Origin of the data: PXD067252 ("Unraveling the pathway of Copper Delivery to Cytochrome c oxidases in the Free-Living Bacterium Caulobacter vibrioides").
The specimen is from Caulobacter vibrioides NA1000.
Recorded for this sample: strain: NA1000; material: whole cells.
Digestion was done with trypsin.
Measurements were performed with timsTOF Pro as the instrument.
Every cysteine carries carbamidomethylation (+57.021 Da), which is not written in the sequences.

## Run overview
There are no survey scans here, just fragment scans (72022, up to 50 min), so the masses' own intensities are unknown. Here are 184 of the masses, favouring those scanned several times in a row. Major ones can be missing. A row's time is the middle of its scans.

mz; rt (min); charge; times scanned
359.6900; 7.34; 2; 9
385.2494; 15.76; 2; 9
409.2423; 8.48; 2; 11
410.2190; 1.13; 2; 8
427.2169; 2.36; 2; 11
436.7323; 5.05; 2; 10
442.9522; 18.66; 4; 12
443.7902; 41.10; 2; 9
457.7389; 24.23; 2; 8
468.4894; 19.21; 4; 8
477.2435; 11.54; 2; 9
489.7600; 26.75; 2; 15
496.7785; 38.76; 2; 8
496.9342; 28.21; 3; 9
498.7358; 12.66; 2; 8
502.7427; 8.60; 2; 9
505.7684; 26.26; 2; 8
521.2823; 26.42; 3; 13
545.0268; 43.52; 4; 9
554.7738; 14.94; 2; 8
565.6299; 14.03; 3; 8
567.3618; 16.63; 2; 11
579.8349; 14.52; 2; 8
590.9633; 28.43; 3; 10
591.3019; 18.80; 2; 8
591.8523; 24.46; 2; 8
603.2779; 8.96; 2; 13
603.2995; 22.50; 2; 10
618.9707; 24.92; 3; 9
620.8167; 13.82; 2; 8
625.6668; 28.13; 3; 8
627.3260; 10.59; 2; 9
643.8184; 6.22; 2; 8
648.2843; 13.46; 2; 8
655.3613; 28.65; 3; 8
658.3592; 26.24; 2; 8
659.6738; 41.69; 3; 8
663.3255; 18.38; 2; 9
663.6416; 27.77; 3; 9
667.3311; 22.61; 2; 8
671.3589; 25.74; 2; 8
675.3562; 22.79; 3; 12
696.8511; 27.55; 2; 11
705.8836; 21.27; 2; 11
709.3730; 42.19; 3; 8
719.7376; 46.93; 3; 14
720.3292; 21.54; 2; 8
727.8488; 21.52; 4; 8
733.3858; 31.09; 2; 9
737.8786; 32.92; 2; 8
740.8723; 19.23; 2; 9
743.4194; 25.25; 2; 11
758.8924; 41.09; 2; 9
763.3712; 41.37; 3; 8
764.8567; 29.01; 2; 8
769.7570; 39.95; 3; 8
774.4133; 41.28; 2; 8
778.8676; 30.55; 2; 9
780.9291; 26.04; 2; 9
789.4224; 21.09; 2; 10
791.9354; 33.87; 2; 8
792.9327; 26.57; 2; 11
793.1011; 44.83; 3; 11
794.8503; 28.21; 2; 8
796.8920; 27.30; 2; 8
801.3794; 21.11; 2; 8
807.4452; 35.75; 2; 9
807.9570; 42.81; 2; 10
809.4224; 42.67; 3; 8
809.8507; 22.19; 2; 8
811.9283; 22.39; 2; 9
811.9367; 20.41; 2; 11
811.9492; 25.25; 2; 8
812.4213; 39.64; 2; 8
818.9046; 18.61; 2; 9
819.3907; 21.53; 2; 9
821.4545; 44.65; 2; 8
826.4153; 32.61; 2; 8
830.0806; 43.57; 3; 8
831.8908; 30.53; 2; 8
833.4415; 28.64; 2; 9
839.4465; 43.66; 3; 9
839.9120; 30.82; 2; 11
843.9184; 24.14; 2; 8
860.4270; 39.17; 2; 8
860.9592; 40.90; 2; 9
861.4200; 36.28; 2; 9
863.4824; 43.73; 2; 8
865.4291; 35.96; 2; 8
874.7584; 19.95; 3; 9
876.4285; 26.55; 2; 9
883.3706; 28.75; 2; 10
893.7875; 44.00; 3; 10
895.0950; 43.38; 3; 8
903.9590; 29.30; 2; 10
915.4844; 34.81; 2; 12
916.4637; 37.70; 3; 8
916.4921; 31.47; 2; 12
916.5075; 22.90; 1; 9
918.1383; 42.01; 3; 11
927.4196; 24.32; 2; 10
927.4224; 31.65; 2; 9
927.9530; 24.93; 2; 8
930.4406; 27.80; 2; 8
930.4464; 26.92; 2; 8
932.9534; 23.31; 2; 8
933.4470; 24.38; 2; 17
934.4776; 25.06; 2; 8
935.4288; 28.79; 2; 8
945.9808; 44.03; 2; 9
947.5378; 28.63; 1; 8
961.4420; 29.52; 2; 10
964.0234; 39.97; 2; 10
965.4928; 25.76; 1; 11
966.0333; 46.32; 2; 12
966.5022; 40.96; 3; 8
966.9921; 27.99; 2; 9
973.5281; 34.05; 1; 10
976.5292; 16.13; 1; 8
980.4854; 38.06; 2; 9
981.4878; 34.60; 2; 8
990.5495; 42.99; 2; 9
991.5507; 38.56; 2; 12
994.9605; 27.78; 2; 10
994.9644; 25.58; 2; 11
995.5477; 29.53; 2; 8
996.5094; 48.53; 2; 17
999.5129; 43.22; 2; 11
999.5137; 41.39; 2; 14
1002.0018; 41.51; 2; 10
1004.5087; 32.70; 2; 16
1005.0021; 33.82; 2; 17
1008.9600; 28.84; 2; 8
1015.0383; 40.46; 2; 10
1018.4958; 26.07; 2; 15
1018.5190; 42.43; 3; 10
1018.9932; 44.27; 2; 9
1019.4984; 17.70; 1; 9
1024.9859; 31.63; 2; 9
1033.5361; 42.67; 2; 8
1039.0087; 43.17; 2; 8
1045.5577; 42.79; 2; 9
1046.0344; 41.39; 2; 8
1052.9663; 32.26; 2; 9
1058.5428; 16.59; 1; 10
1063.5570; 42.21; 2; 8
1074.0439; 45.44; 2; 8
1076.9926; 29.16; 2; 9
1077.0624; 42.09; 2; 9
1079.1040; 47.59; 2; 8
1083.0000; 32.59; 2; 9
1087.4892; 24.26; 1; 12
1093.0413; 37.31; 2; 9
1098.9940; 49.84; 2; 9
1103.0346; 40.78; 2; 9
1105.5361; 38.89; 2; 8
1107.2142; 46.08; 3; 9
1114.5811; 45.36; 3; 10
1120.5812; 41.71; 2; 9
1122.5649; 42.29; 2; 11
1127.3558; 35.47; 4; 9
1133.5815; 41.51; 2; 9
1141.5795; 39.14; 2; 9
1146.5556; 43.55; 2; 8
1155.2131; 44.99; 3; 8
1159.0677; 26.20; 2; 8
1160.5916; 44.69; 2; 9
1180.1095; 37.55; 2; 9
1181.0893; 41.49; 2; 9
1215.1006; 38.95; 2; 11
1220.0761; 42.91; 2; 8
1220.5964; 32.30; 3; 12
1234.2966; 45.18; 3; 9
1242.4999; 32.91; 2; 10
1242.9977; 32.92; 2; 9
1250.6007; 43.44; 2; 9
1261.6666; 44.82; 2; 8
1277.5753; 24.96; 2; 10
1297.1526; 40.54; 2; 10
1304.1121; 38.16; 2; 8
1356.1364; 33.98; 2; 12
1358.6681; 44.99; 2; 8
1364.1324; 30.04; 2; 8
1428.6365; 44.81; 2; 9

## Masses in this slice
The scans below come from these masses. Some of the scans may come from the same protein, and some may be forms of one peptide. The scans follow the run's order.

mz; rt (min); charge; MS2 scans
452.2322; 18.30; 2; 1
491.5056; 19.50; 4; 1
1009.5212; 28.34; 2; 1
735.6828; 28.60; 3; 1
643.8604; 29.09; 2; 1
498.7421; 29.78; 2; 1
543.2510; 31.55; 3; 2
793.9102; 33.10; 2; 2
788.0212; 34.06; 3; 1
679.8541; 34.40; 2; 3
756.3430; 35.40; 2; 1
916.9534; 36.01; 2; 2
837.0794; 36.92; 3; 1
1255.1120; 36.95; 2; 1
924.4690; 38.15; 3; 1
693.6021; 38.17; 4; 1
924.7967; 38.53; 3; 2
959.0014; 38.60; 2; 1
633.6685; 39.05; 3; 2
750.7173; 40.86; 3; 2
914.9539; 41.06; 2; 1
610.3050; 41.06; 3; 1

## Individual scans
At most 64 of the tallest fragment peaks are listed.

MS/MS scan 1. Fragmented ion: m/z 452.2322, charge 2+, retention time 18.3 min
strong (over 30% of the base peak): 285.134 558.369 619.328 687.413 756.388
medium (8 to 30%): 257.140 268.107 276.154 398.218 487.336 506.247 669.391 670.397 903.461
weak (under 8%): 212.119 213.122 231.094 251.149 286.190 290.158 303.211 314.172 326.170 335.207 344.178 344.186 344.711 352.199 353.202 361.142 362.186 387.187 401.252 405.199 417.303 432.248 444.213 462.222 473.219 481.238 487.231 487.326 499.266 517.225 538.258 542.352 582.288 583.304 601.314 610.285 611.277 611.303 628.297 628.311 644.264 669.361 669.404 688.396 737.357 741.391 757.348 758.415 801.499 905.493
Proposed peptides:
#1 FHITEEK [99%]
Source protein: acetyl-CoA C-acyltransferase (CCNA_03575, A0A0H3CFB3)
Peak identities:
ion	m/z
int(HI)	251.149
a2	257.140
y2	276.154
b2	285.134
int(HIT)	352.199
y3-18	387.187
b3	398.218
y3	405.199
int(HITE)	481.238
b4	499.266
y4	506.247
y5-18	601.314
y5	619.328
b5	628.311
y6	756.388
b6	757.348
prec	903.461

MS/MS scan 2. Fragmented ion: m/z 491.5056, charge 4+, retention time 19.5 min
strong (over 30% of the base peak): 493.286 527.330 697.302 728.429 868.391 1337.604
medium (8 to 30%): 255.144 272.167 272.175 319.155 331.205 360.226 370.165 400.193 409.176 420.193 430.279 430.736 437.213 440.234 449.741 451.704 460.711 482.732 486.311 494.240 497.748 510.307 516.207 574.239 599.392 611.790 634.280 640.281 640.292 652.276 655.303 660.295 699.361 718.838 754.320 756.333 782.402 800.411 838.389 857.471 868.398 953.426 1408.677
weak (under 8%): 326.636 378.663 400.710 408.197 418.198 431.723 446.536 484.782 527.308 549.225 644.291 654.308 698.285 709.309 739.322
Proposed peptides:
#1 DERDKEKPSDHVPVVGR [90%]
Source protein: Exodeoxyribonuclease III (CCNA_02090, A0A0H3C856)
Peak identities:
ion	m/z
y3	331.205
b6-17^2	378.663
y4	430.279
y8-18^2	430.736
b11^3	446.536
y5-17	510.307
b4	516.207
y5	527.330
b5	644.291
b11-18^2	660.295
b12^2	718.838
b11	1337.604

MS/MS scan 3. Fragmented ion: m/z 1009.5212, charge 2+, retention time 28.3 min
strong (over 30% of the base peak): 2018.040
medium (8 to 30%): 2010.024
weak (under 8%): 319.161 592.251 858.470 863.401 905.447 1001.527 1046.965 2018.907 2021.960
Proposed peptides: no peptide assigned

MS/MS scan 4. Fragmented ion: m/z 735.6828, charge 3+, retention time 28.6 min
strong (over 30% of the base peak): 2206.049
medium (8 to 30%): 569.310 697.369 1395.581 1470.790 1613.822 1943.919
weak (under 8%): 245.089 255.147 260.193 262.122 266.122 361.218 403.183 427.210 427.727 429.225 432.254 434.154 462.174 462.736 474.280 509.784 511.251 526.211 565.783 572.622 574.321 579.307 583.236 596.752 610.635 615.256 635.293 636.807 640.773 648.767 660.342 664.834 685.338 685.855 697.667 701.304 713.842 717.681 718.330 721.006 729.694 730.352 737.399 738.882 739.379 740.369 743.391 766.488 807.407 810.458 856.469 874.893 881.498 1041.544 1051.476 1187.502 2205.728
Proposed peptides:
#1 GGFN(deam)NTHGAAMAGHAIQHAVSR [50%]
#2 GGFNN(deam)THGAAMAGHAIQHAVSR [45%]
Source protein: acetyl-CoA C-acyltransferase (CCNA_03575, A0A0H3CFB3)
Peak identities, taking the likeliest candidate:
ion	m/z
b3	262.122
y3	361.218
y4	432.254
y9^2	509.784
y5	569.310
y6	697.369
y20^3	697.667
prec-18^3	729.694
y15-17^2	730.352
y15^2	738.882
y15^2 isotope	739.379
y16^2	807.407
y7	810.458
y8	881.498
b13	1187.502
b15	1395.581
y16	1613.822
b20	1943.919

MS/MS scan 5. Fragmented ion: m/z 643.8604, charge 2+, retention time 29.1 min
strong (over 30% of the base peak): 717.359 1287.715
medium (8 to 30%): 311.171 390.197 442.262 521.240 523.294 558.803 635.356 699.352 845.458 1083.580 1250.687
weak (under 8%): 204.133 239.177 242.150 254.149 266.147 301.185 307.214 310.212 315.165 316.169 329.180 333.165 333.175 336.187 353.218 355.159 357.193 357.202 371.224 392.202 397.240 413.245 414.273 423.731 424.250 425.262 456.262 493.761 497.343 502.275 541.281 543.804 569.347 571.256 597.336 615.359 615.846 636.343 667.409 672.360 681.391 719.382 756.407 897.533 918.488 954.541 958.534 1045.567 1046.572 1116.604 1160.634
Proposed peptides:
#1 GLASLKPVMGEGK [99%]
Source protein: acetyl-CoA C-acyltransferase (CCNA_03575, A0A0H3CFB3)
Peak identities:
ion	m/z
y2	204.133
b3	242.150
a4	301.185
b4-18	311.171
y3-18	315.165
b4	329.180
y3	333.175
y4	390.197
a5	414.273
b5-18	424.250
b5	442.262
int(KPVM)	456.262
y5	521.240
y10^2	523.294
y11^2	558.803
int(PVMGEG)	571.256
y12^2	615.359
prec-17^2	635.356
b7	667.409
y7-18	699.352
y7	717.359
y8	845.458
b9	897.533
b10	954.541
y9	958.534
y10	1045.567
b11	1083.580
y11	1116.604

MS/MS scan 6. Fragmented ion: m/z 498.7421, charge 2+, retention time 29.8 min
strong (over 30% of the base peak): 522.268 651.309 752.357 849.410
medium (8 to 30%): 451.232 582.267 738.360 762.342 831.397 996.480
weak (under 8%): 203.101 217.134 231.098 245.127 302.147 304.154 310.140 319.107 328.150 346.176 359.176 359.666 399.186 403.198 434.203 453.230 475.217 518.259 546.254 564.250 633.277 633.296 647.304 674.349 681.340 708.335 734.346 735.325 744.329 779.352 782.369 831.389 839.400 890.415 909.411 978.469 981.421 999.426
Proposed peptides:
#1 FPTEAFER [99%]
Source protein: Exodeoxyribonuclease III (CCNA_02090, A0A0H3C856)
Peak identities:
ion	m/z
int(TE-28)	203.101
a2	217.134
int(TE)	231.098
b2	245.127
int(PTE-18)	310.140
int(PTE)	328.150
b3	346.176
int(PTEA)	399.186
y3-17	434.203
y3	451.232
b4	475.217
a5	518.259
y4	522.268
b5	546.254
y5-18	633.296
y5	651.309
y6-18	734.346
y6-17	735.325
y6	752.357
y7-18	831.397
y7	849.410
prec	996.480

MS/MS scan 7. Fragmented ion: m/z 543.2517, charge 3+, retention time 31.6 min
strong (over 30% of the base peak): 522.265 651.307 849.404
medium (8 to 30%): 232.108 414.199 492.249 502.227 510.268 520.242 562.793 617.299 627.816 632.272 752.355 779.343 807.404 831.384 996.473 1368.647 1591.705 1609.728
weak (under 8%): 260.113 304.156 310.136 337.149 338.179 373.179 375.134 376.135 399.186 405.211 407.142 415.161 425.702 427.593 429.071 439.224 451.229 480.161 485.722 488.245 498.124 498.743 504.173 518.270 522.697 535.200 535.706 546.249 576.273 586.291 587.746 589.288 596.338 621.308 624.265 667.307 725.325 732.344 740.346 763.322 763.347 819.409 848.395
Compared with scan 6, the neutral mass is about 631.26 Da heavier. Recurring here: that scan's y3, y4, y5, y6 and y7.
Proposed peptides:
#1 CVDEKFPTEAFER [99%]
Source protein: Exodeoxyribonuclease III (CCNA_02090, A0A0H3C856)
Peak identities:
ion	m/z
a2	232.108
y2	304.156
b3	375.134
int(PTEA)	399.186
int(EKF)	405.211
y3	451.229
y8^2	498.743
b4	504.173
int(DEKF)	520.242
y4	522.265
y9^2	562.793
b5	632.272
y5	651.307
y6	752.355
b6	779.343
y7-18	831.384
y7	849.404
y8	996.473
y11	1368.647

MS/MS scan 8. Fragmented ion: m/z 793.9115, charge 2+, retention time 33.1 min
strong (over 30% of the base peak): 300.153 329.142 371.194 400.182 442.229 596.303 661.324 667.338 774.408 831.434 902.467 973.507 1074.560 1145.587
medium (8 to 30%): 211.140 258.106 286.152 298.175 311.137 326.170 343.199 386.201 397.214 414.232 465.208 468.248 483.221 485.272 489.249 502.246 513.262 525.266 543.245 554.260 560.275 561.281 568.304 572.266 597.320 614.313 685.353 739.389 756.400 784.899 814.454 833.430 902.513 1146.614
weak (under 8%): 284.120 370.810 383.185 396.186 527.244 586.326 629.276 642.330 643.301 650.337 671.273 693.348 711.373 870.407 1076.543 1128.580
Proposed peptides:
#1 AIDAAATAAGLTAEANR [99%]
Source protein: Alkyl hydroperoxide reductase AhpD (ahpD, B8GVX4)
Peak identities:
ion	m/z
int(DAA)	258.106
b3	300.153
a4	343.199
b4	371.194
a5	414.232
b5	442.229
a6	485.272
y4	489.249
b6	513.262
y5-17	543.245
y5	560.275
b7-18	596.303
b7	614.313
y6	661.324
b8-18	667.338
b8	685.353
y15-17^2	693.348
b9	756.400
y7	774.408
prec-18^2	784.899
y8	831.434
y9	902.467
y10	973.507
y11	1074.560
y12-17	1128.580
y12	1145.587

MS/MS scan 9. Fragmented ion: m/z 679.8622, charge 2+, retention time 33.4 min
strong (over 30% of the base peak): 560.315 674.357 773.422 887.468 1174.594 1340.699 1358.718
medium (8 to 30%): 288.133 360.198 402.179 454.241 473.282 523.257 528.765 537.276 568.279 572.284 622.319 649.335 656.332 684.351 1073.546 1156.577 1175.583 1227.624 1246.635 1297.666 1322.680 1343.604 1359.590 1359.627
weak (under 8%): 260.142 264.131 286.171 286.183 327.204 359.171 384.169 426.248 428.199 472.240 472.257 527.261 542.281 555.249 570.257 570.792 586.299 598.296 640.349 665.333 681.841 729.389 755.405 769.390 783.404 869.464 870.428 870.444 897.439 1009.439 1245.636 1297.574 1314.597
Proposed peptides:
#1 IATWNVNSINAR [99%]
Source protein: Exodeoxyribonuclease III (CCNA_02090, A0A0H3C856)
Peak identities:
ion	m/z
int(TW)	288.133
int(ATW)	359.171
y3	360.198
int(TWN-18)	384.169
int(TWN)	402.179
b4-18	454.241
b4	472.257
y4	473.282
y9-17^2	528.765
y9^2	537.276
y5	560.315
b5	586.299
y6	674.357
y7	773.422
y8-18	869.464
y8-17	870.444
y8	887.468
y9	1073.546
y10-18	1156.577
y10	1174.594
y11-18	1227.624
y11	1245.636
prec	1358.718

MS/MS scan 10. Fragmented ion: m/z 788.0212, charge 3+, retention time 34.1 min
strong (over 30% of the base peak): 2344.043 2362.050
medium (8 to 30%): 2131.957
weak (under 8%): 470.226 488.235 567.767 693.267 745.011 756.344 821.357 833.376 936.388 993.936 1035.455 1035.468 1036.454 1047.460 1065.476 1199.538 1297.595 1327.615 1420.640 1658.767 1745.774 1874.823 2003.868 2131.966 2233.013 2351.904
Proposed peptides:
#1 ETKEESFVDYVVDKDECNR [99%]
Source protein: acetyl-CoA C-acyltransferase (CCNA_03575, A0A0H3CFB3)
Peak identities:
ion	m/z
b4-18	470.226
b4	488.235
y9^2	567.767
y5	693.267
y18^3	745.011
y12^2	756.344
y6	821.357
b7-18	833.376
y7	936.388
y16-17^2	993.936
y8	1035.455
b9-18	1047.460
b9	1065.476
y10	1297.595
b11	1327.615
y13	1658.767
y14	1745.774
y15	1874.823
y16	2003.868
y17	2131.957
y18	2233.013
prec	2362.050

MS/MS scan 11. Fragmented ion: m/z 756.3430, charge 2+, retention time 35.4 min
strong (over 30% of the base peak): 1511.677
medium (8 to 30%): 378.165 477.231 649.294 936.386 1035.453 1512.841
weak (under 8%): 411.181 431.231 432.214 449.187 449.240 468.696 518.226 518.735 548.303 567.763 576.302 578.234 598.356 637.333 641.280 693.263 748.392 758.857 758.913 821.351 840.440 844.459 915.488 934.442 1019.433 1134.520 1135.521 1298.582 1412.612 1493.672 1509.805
Compared with scan 10, this peptide measures about 850.37 Da lighter. Shared peaks include that scan's y5, y6, y7, y8 and y9^2.
Proposed peptides:
#1 VDYVVDKDECNR [99%]
Source protein: acetyl-CoA C-acyltransferase (CCNA_03575, A0A0H3CFB3)
Peak identities:
ion	m/z
b3	378.165
y6^2	411.181
y3	449.187
a4	449.240
y7^2	468.696
b4	477.231
y8^2	518.226
y9^2	567.763
b5	576.302
y4	578.234
y10^2	649.294
y5	693.263
y6	821.351
b8	934.442
y7	936.386
y8	1035.453
y9	1134.520
y9 isotope	1135.521
y11	1412.612
prec	1511.677

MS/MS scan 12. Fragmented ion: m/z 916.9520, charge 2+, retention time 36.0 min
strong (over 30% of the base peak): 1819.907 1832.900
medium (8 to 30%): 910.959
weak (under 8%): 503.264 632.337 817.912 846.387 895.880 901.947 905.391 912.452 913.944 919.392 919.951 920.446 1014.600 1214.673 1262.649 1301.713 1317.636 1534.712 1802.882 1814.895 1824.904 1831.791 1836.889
Proposed peptides:
#1 KGLPFLSEDEVDEQAR [60%]
#2 none of these [40%]
Source protein: Exodeoxyribonuclease III (CCNA_02090, A0A0H3C856), if the peptide is right
Peak identities:
ion	m/z
y4	503.264
y7	846.387
y13	1534.712
prec	1832.900

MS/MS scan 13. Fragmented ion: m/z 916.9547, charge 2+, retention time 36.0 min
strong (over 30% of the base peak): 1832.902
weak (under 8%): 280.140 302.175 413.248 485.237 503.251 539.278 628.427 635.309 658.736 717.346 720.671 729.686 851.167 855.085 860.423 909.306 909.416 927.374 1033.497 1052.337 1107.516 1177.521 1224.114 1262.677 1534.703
Proposed peptides:
#1 KGLPFLSEDEVDEQAR [60%]
#2 none of these [40%]
Source protein: Exodeoxyribonuclease III (CCNA_02090, A0A0H3C856), if the peptide is right
Peak identities:
ion	m/z
y4-18	485.237
y4	503.251
y6	717.346
y13	1534.703
prec	1832.902

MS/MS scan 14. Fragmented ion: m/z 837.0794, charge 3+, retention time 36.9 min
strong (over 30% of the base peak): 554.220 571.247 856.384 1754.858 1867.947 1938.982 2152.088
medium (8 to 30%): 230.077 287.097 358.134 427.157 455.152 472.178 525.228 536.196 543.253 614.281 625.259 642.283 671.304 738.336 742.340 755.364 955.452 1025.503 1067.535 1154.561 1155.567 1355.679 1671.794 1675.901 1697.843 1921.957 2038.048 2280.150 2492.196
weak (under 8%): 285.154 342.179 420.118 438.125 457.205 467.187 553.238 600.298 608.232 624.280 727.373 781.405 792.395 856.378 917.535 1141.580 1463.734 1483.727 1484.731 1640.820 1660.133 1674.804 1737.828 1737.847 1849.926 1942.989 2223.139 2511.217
Proposed peptides:
#1 NDGANVAIGGGVESISLVNAGGHMNR [99%]
Source protein: acetyl-CoA C-acyltransferase (CCNA_03575, A0A0H3CFB3)
Peak identities:
ion	m/z
b2	230.077
int(ANV)	285.154
b3	287.097
int(GANV)	342.179
b4	358.134
b5-17	455.152
b5	472.178
a6	543.253
b6-18	553.238
b6-17	554.220
b6	571.247
y5	614.281
b7-17	625.259
b7	642.283
y6	671.304
a8	727.373
b8-17	738.336
y7	742.340
b8	755.364
y15^2	792.395
y8	856.384
y9	955.452
b12	1025.503
y22-18^2	1067.535
y11	1155.567
y13	1355.679
y14	1484.731
y16	1640.820
y17	1697.843
y18-17	1737.828
y18	1754.858
y19-18	1849.926
y19	1867.947
y20-17	1921.957
y20	1938.982
y21	2038.048
y22	2152.088
y23	2223.139
y24	2280.150

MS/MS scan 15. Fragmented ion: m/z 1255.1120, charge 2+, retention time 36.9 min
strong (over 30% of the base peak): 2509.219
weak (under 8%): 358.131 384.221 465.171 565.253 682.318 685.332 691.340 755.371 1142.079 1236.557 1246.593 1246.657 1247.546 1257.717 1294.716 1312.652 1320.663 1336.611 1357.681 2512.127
Proposed peptides:
#1 NDGANVAIGGGVESISLVNAGGHMNR [60%]
#2 none of these [40%]
Source protein: acetyl-CoA C-acyltransferase (CCNA_03575, A0A0H3CFB3), if the peptide is right
Peak identities:
ion	m/z
b4	358.131
b8	755.371
prec-17^2	1246.593
prec	2509.219

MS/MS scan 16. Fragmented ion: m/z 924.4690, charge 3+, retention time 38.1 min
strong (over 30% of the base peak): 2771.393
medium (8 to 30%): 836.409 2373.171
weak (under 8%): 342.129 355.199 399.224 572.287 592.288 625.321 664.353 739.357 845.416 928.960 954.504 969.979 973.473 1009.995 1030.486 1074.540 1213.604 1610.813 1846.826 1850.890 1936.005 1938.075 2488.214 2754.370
Proposed peptides:
#1 LGIDPEKYNVNGGSIAIGHPFGMTGAR [90%]
Source protein: acetyl-CoA C-acyltransferase (CCNA_03575, A0A0H3CFB3)
Peak identities:
ion	m/z
int(DPE)	342.129
int(PEK)	355.199
b4	399.224
y11^2	572.287
y6	592.288
b6	625.321
y13^2	664.353
y7	739.357
y8	836.409
y9	973.473
y20^2	1009.995
y10	1030.486
b16-18	1610.813
b19	1936.005
y23	2373.171
y24	2488.214
prec	2771.393

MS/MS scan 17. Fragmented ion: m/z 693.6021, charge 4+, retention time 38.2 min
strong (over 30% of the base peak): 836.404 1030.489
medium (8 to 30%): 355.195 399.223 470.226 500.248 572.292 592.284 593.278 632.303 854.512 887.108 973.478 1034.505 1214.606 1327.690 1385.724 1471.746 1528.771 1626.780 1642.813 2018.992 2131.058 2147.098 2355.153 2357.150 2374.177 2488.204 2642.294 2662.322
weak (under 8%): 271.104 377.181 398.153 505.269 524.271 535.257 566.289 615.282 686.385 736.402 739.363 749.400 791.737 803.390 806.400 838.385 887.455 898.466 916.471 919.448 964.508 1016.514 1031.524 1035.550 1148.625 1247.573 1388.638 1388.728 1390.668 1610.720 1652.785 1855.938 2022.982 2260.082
Same neutral mass as scan 16, at another charge and at about the same time. The peaks in common include that scan's b4, y6, y7, y8, y9, y10, y11^2 and y24.
Proposed peptides:
#1 LGIDPEKYNVNGGSIAIGHPFGMTGAR [99%]
Source protein: acetyl-CoA C-acyltransferase (CCNA_03575, A0A0H3CFB3)
Peak identities:
ion	m/z
int(PEK)	355.195
int(YNV)	377.181
b4	399.223
int(DPEK)	470.226
y5	535.257
y11^2	572.292
y6	592.284
int(PEKYN)	632.303
b7-17	736.402
y7	739.363
y23^3	791.737
b16-17^2	806.400
y8	836.404
b8-18	898.466
b8	916.471
y19-18^2	919.448
y9	973.478
y10	1030.489
y12	1214.606
y13	1327.690
y15	1471.746
y16	1528.771
y17	1642.813
y19	1855.938
y20	2018.992
y21	2147.098
y23-18	2355.153
y24	2488.204

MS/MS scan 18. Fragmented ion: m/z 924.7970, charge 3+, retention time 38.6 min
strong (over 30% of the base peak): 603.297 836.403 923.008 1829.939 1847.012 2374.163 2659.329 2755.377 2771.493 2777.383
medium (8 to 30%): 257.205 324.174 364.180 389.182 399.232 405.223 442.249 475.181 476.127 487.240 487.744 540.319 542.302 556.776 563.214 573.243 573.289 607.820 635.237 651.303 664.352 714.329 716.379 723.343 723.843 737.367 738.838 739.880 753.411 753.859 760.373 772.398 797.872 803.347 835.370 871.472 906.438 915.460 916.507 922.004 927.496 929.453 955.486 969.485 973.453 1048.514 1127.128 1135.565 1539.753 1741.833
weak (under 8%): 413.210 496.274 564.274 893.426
Relative to scan 16, the neutral mass is about 0.98 Da heavier. Shared peaks include that scan's y8, y9 and y13^2. Moved by the same mass: that scan's y23 to 2374.163.
Proposed peptides:
#1 LGIDPEKYNVN(deam)GGSIAIGHPFGMTGAR [55%]
#2 LGIDPEKYN(deam)VNGGSIAIGHPFGMTGAR [10%]
#3 none of these [35%]
Source protein: acetyl-CoA C-acyltransferase (CCNA_03575, A0A0H3CFB3), if the peptide is right
Peak identities, taking the likeliest candidate:
ion	m/z
int(IGHP)	405.223
y9^2	487.240
b5	496.274
b10-17^2	556.776
y12^2	607.820
y13^2	664.352
b14^2	723.343
b7	753.411
y8	836.403
y9	973.453
y23	2374.163
y26	2659.329

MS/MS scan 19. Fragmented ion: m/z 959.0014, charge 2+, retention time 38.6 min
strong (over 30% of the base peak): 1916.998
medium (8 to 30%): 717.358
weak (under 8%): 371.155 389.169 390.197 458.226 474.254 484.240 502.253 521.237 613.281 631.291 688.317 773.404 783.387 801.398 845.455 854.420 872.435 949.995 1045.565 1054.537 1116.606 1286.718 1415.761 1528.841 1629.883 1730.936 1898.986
Compared with scan 5, the neutral mass is about 630.28 Da heavier. Shared peaks include that scan's y4, y5, y7, y8, y10 and y11. Moved by the same mass: scan 5's b3 to 872.435 (b9 here).
Proposed peptides:
#1 ADTTLEGLASLKPVMGEGK [99%]
Source protein: acetyl-CoA C-acyltransferase (CCNA_03575, A0A0H3CFB3)
Peak identities:
ion	m/z
b4-18	371.155
b4	389.169
y4	390.197
a5	474.254
b5-18	484.240
b5	502.253
y5	521.237
b6-18	613.281
b6	631.291
b7	688.317
y7	717.358
a8	773.404
b8-18	783.387
b8	801.398
y8	845.455
b9-18	854.420
b9	872.435
prec-18^2	949.995
y10	1045.565
b11-18	1054.537
y11	1116.606
y13	1286.718
y14	1415.761
y15	1528.841
y16	1629.883
y17	1730.936
prec	1916.998

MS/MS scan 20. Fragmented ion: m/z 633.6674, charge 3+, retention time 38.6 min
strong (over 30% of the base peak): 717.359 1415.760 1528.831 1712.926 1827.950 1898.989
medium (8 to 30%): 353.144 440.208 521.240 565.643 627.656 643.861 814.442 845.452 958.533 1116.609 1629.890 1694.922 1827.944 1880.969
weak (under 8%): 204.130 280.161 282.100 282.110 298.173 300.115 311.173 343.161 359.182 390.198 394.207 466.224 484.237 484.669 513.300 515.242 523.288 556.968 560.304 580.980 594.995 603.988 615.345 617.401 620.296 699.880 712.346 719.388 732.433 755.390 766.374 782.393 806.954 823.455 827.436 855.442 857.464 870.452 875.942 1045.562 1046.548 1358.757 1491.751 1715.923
Proposed peptides:
#1 ADT(-h2o)TLEGLASLKPVMGEGK [40%]
#2 ADTT(-h2o)LEGLASLKPVMGEGK [30%]
#3 AD(-h2o)TTLEGLASLKPVMGEGK [20%]
Source protein: acetyl-CoA C-acyltransferase (CCNA_03575, A0A0H3CFB3)
Peak identities, taking the likeliest candidate:
ion	m/z
y2	204.130
int(T(-h2o)TL)	298.173
b4-18	353.144
y7^2	359.182
y4	390.198
b5-18	466.224
b5	484.237
y5	521.240
y10^2	523.288
y12^2	615.345
y6	620.296
prec-18^3	627.656
y13^2	643.861
y14-17^2	699.880
y7	717.359
b15^2	755.390
y8-18	827.436
y8	845.452
y9	958.533
y10	1045.562
y11	1116.609
y14	1415.760
y15	1528.831
y16	1629.890
y17-18	1694.922
y17	1712.926
y18	1827.950
prec	1898.989

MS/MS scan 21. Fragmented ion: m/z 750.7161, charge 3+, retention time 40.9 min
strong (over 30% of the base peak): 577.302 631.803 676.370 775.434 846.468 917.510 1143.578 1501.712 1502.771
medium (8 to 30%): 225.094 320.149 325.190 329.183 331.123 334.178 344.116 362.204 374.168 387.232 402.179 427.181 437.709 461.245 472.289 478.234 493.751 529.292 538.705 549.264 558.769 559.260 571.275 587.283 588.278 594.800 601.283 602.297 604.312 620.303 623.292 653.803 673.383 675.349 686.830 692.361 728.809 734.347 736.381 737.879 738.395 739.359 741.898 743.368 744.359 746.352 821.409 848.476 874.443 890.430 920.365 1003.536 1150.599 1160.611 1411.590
Proposed peptides:
#1 FITAGNASQLSDGAAAVVVMEAK [99%]
Source protein: acetyl-CoA C-acyltransferase (CCNA_03575, A0A0H3CFB3)
Peak identities:
ion	m/z
y3-18	329.183
int(SDGA)	331.123
b3	362.204
y4	478.234
y5	577.302
b6-17	587.283
b6	604.312
b7	675.349
y6	676.370
y15-17^2	736.381
b8-18	744.359
y7	775.434
y8	846.468
b9	890.430
y9	917.510
b10	1003.536
y12-17	1143.578
y12	1160.611

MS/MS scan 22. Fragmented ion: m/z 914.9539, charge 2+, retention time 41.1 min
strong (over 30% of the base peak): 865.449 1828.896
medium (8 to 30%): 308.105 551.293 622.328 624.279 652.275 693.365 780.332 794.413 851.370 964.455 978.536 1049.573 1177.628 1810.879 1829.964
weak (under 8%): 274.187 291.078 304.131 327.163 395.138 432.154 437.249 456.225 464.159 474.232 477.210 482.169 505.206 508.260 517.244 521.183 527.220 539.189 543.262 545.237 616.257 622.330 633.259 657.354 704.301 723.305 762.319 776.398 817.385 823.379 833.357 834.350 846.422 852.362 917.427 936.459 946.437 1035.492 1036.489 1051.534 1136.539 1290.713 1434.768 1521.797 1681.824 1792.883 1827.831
Proposed peptides:
#1 FCSSGLQAIATAANYVR [99%]
Source protein: acetyl-CoA C-acyltransferase (CCNA_03575, A0A0H3CFB3)
Peak identities:
ion	m/z
y2	274.187
b2	308.105
b3	395.138
y3	437.249
b4-18	464.159
b4	482.169
b5-18	521.183
b5	539.189
y4	551.293
y5	622.330
a6	624.279
b6	652.275
y6	693.365
b7-18	762.319
y7-18	776.398
b7	780.332
y7	794.413
a8	823.379
b8-18	833.357
b8-17	834.350
b8	851.370
y8	865.449
a9	936.459
b9-18	946.437
b9	964.455
y9	978.536
b10	1035.492
y10	1049.573
b11	1136.539
y11	1177.628
y12	1290.713
y14	1434.768
y15	1521.797
y16	1681.824
prec	1828.896

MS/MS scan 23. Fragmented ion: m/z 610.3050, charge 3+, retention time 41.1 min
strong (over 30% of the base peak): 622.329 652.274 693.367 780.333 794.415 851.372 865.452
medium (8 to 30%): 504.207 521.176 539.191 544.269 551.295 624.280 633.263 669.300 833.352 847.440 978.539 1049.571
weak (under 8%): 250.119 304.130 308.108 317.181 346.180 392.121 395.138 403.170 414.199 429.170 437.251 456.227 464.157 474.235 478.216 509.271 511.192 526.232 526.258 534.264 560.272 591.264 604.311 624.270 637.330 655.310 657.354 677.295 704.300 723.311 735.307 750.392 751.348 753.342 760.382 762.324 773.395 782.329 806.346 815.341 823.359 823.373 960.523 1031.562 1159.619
The same neutral mass as scan 22, in a different charge state and at about the same time. The peaks in common include scan 22's y3, y4, y5, y6, y7, y8, y9 and y10.
Proposed peptides:
#1 FCSSGLQAIATAANYVR [99%]
Source protein: acetyl-CoA C-acyltransferase (CCNA_03575, A0A0H3CFB3)
Peak identities:
ion	m/z
b2	308.108
int(CSSG)	392.121
b3	395.138
y3	437.251
b4-18	464.157
b5-18	521.176
y4-17	534.264
b5	539.191
y4	551.295
y5	622.329
a6	624.280
b6	652.274
y6	693.367
b7-18	762.324
b7	780.333
y7	794.415
a8	823.373
b8-18	833.352
y8-18	847.440
b8	851.372
y8	865.452
y9-18	960.523
y9	978.539
y10-18	1031.562
y10	1049.571
y11-18	1159.619

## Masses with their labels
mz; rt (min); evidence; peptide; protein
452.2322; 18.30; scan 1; FHITEEK; acetyl-CoA C-acyltransferase (A0A0H3CFB3)
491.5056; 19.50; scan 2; DERDKEKPSDHVPVVGR; Exodeoxyribonuclease III (A0A0H3C856)
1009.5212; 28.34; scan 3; not assigned; -
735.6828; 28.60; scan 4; GGFN(deam)NTHGAAMAGHAIQHAVSR (site uncertain); acetyl-CoA C-acyltransferase (A0A0H3CFB3)
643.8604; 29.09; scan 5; GLASLKPVMGEGK; acetyl-CoA C-acyltransferase (A0A0H3CFB3)
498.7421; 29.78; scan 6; FPTEAFER; Exodeoxyribonuclease III (A0A0H3C856)
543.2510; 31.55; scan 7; CVDEKFPTEAFER; Exodeoxyribonuclease III (A0A0H3C856)
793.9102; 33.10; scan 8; AIDAAATAAGLTAEANR; ahpD
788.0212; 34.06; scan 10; ETKEESFVDYVVDKDECNR; acetyl-CoA C-acyltransferase (A0A0H3CFB3)
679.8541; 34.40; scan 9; IATWNVNSINAR; Exodeoxyribonuclease III (A0A0H3C856)
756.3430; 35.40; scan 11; VDYVVDKDECNR; acetyl-CoA C-acyltransferase (A0A0H3CFB3)
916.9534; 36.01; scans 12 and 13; KGLPFLSEDEVDEQAR (uncertain); Exodeoxyribonuclease III (A0A0H3C856), if the peptide is right
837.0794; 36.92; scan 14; NDGANVAIGGGVESISLVNAGGHMNR; acetyl-CoA C-acyltransferase (A0A0H3CFB3)
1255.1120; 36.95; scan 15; NDGANVAIGGGVESISLVNAGGHMNR (uncertain); acetyl-CoA C-acyltransferase (A0A0H3CFB3), if the peptide is right
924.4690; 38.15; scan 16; LGIDPEKYNVNGGSIAIGHPFGMTGAR; acetyl-CoA C-acyltransferase (A0A0H3CFB3)
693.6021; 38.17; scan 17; LGIDPEKYNVNGGSIAIGHPFGMTGAR; acetyl-CoA C-acyltransferase (A0A0H3CFB3)
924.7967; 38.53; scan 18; LGIDPEKYNVN(deam)GGSIAIGHPFGMTGAR (uncertain); acetyl-CoA C-acyltransferase (A0A0H3CFB3), if the peptide is right
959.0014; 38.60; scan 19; ADTTLEGLASLKPVMGEGK; acetyl-CoA C-acyltransferase (A0A0H3CFB3)
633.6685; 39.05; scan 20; ADT(-h2o)TLEGLASLKPVMGEGK (site uncertain); acetyl-CoA C-acyltransferase (A0A0H3CFB3)
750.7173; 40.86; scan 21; FITAGNASQLSDGAAAVVVMEAK; acetyl-CoA C-acyltransferase (A0A0H3CFB3)
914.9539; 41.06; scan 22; FCSSGLQAIATAANYVR; acetyl-CoA C-acyltransferase (A0A0H3CFB3)
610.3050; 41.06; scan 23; FCSSGLQAIATAANYVR; acetyl-CoA C-acyltransferase (A0A0H3CFB3)

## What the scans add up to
- Scans 1, 4, 5, 10, 11, 14, 16, 17, 19, 20, 21, 22 and 23: 10 peptides of acetyl-CoA C-acyltransferase (CCNA_03575, A0A0H3CFB3). These scans cover residues 20-41, 89-138, 205-265 and 333-359 of its 395 residues. Scans 15 and 18 may belong here too.
- Scans 2, 6, 7 and 9: 4 peptides of Exodeoxyribonuclease III (CCNA_02090, A0A0H3C856). These scans cover residues 3-14, 37-49 and 243-259 of its 262 residues. Scans 12 and 13 may belong here too.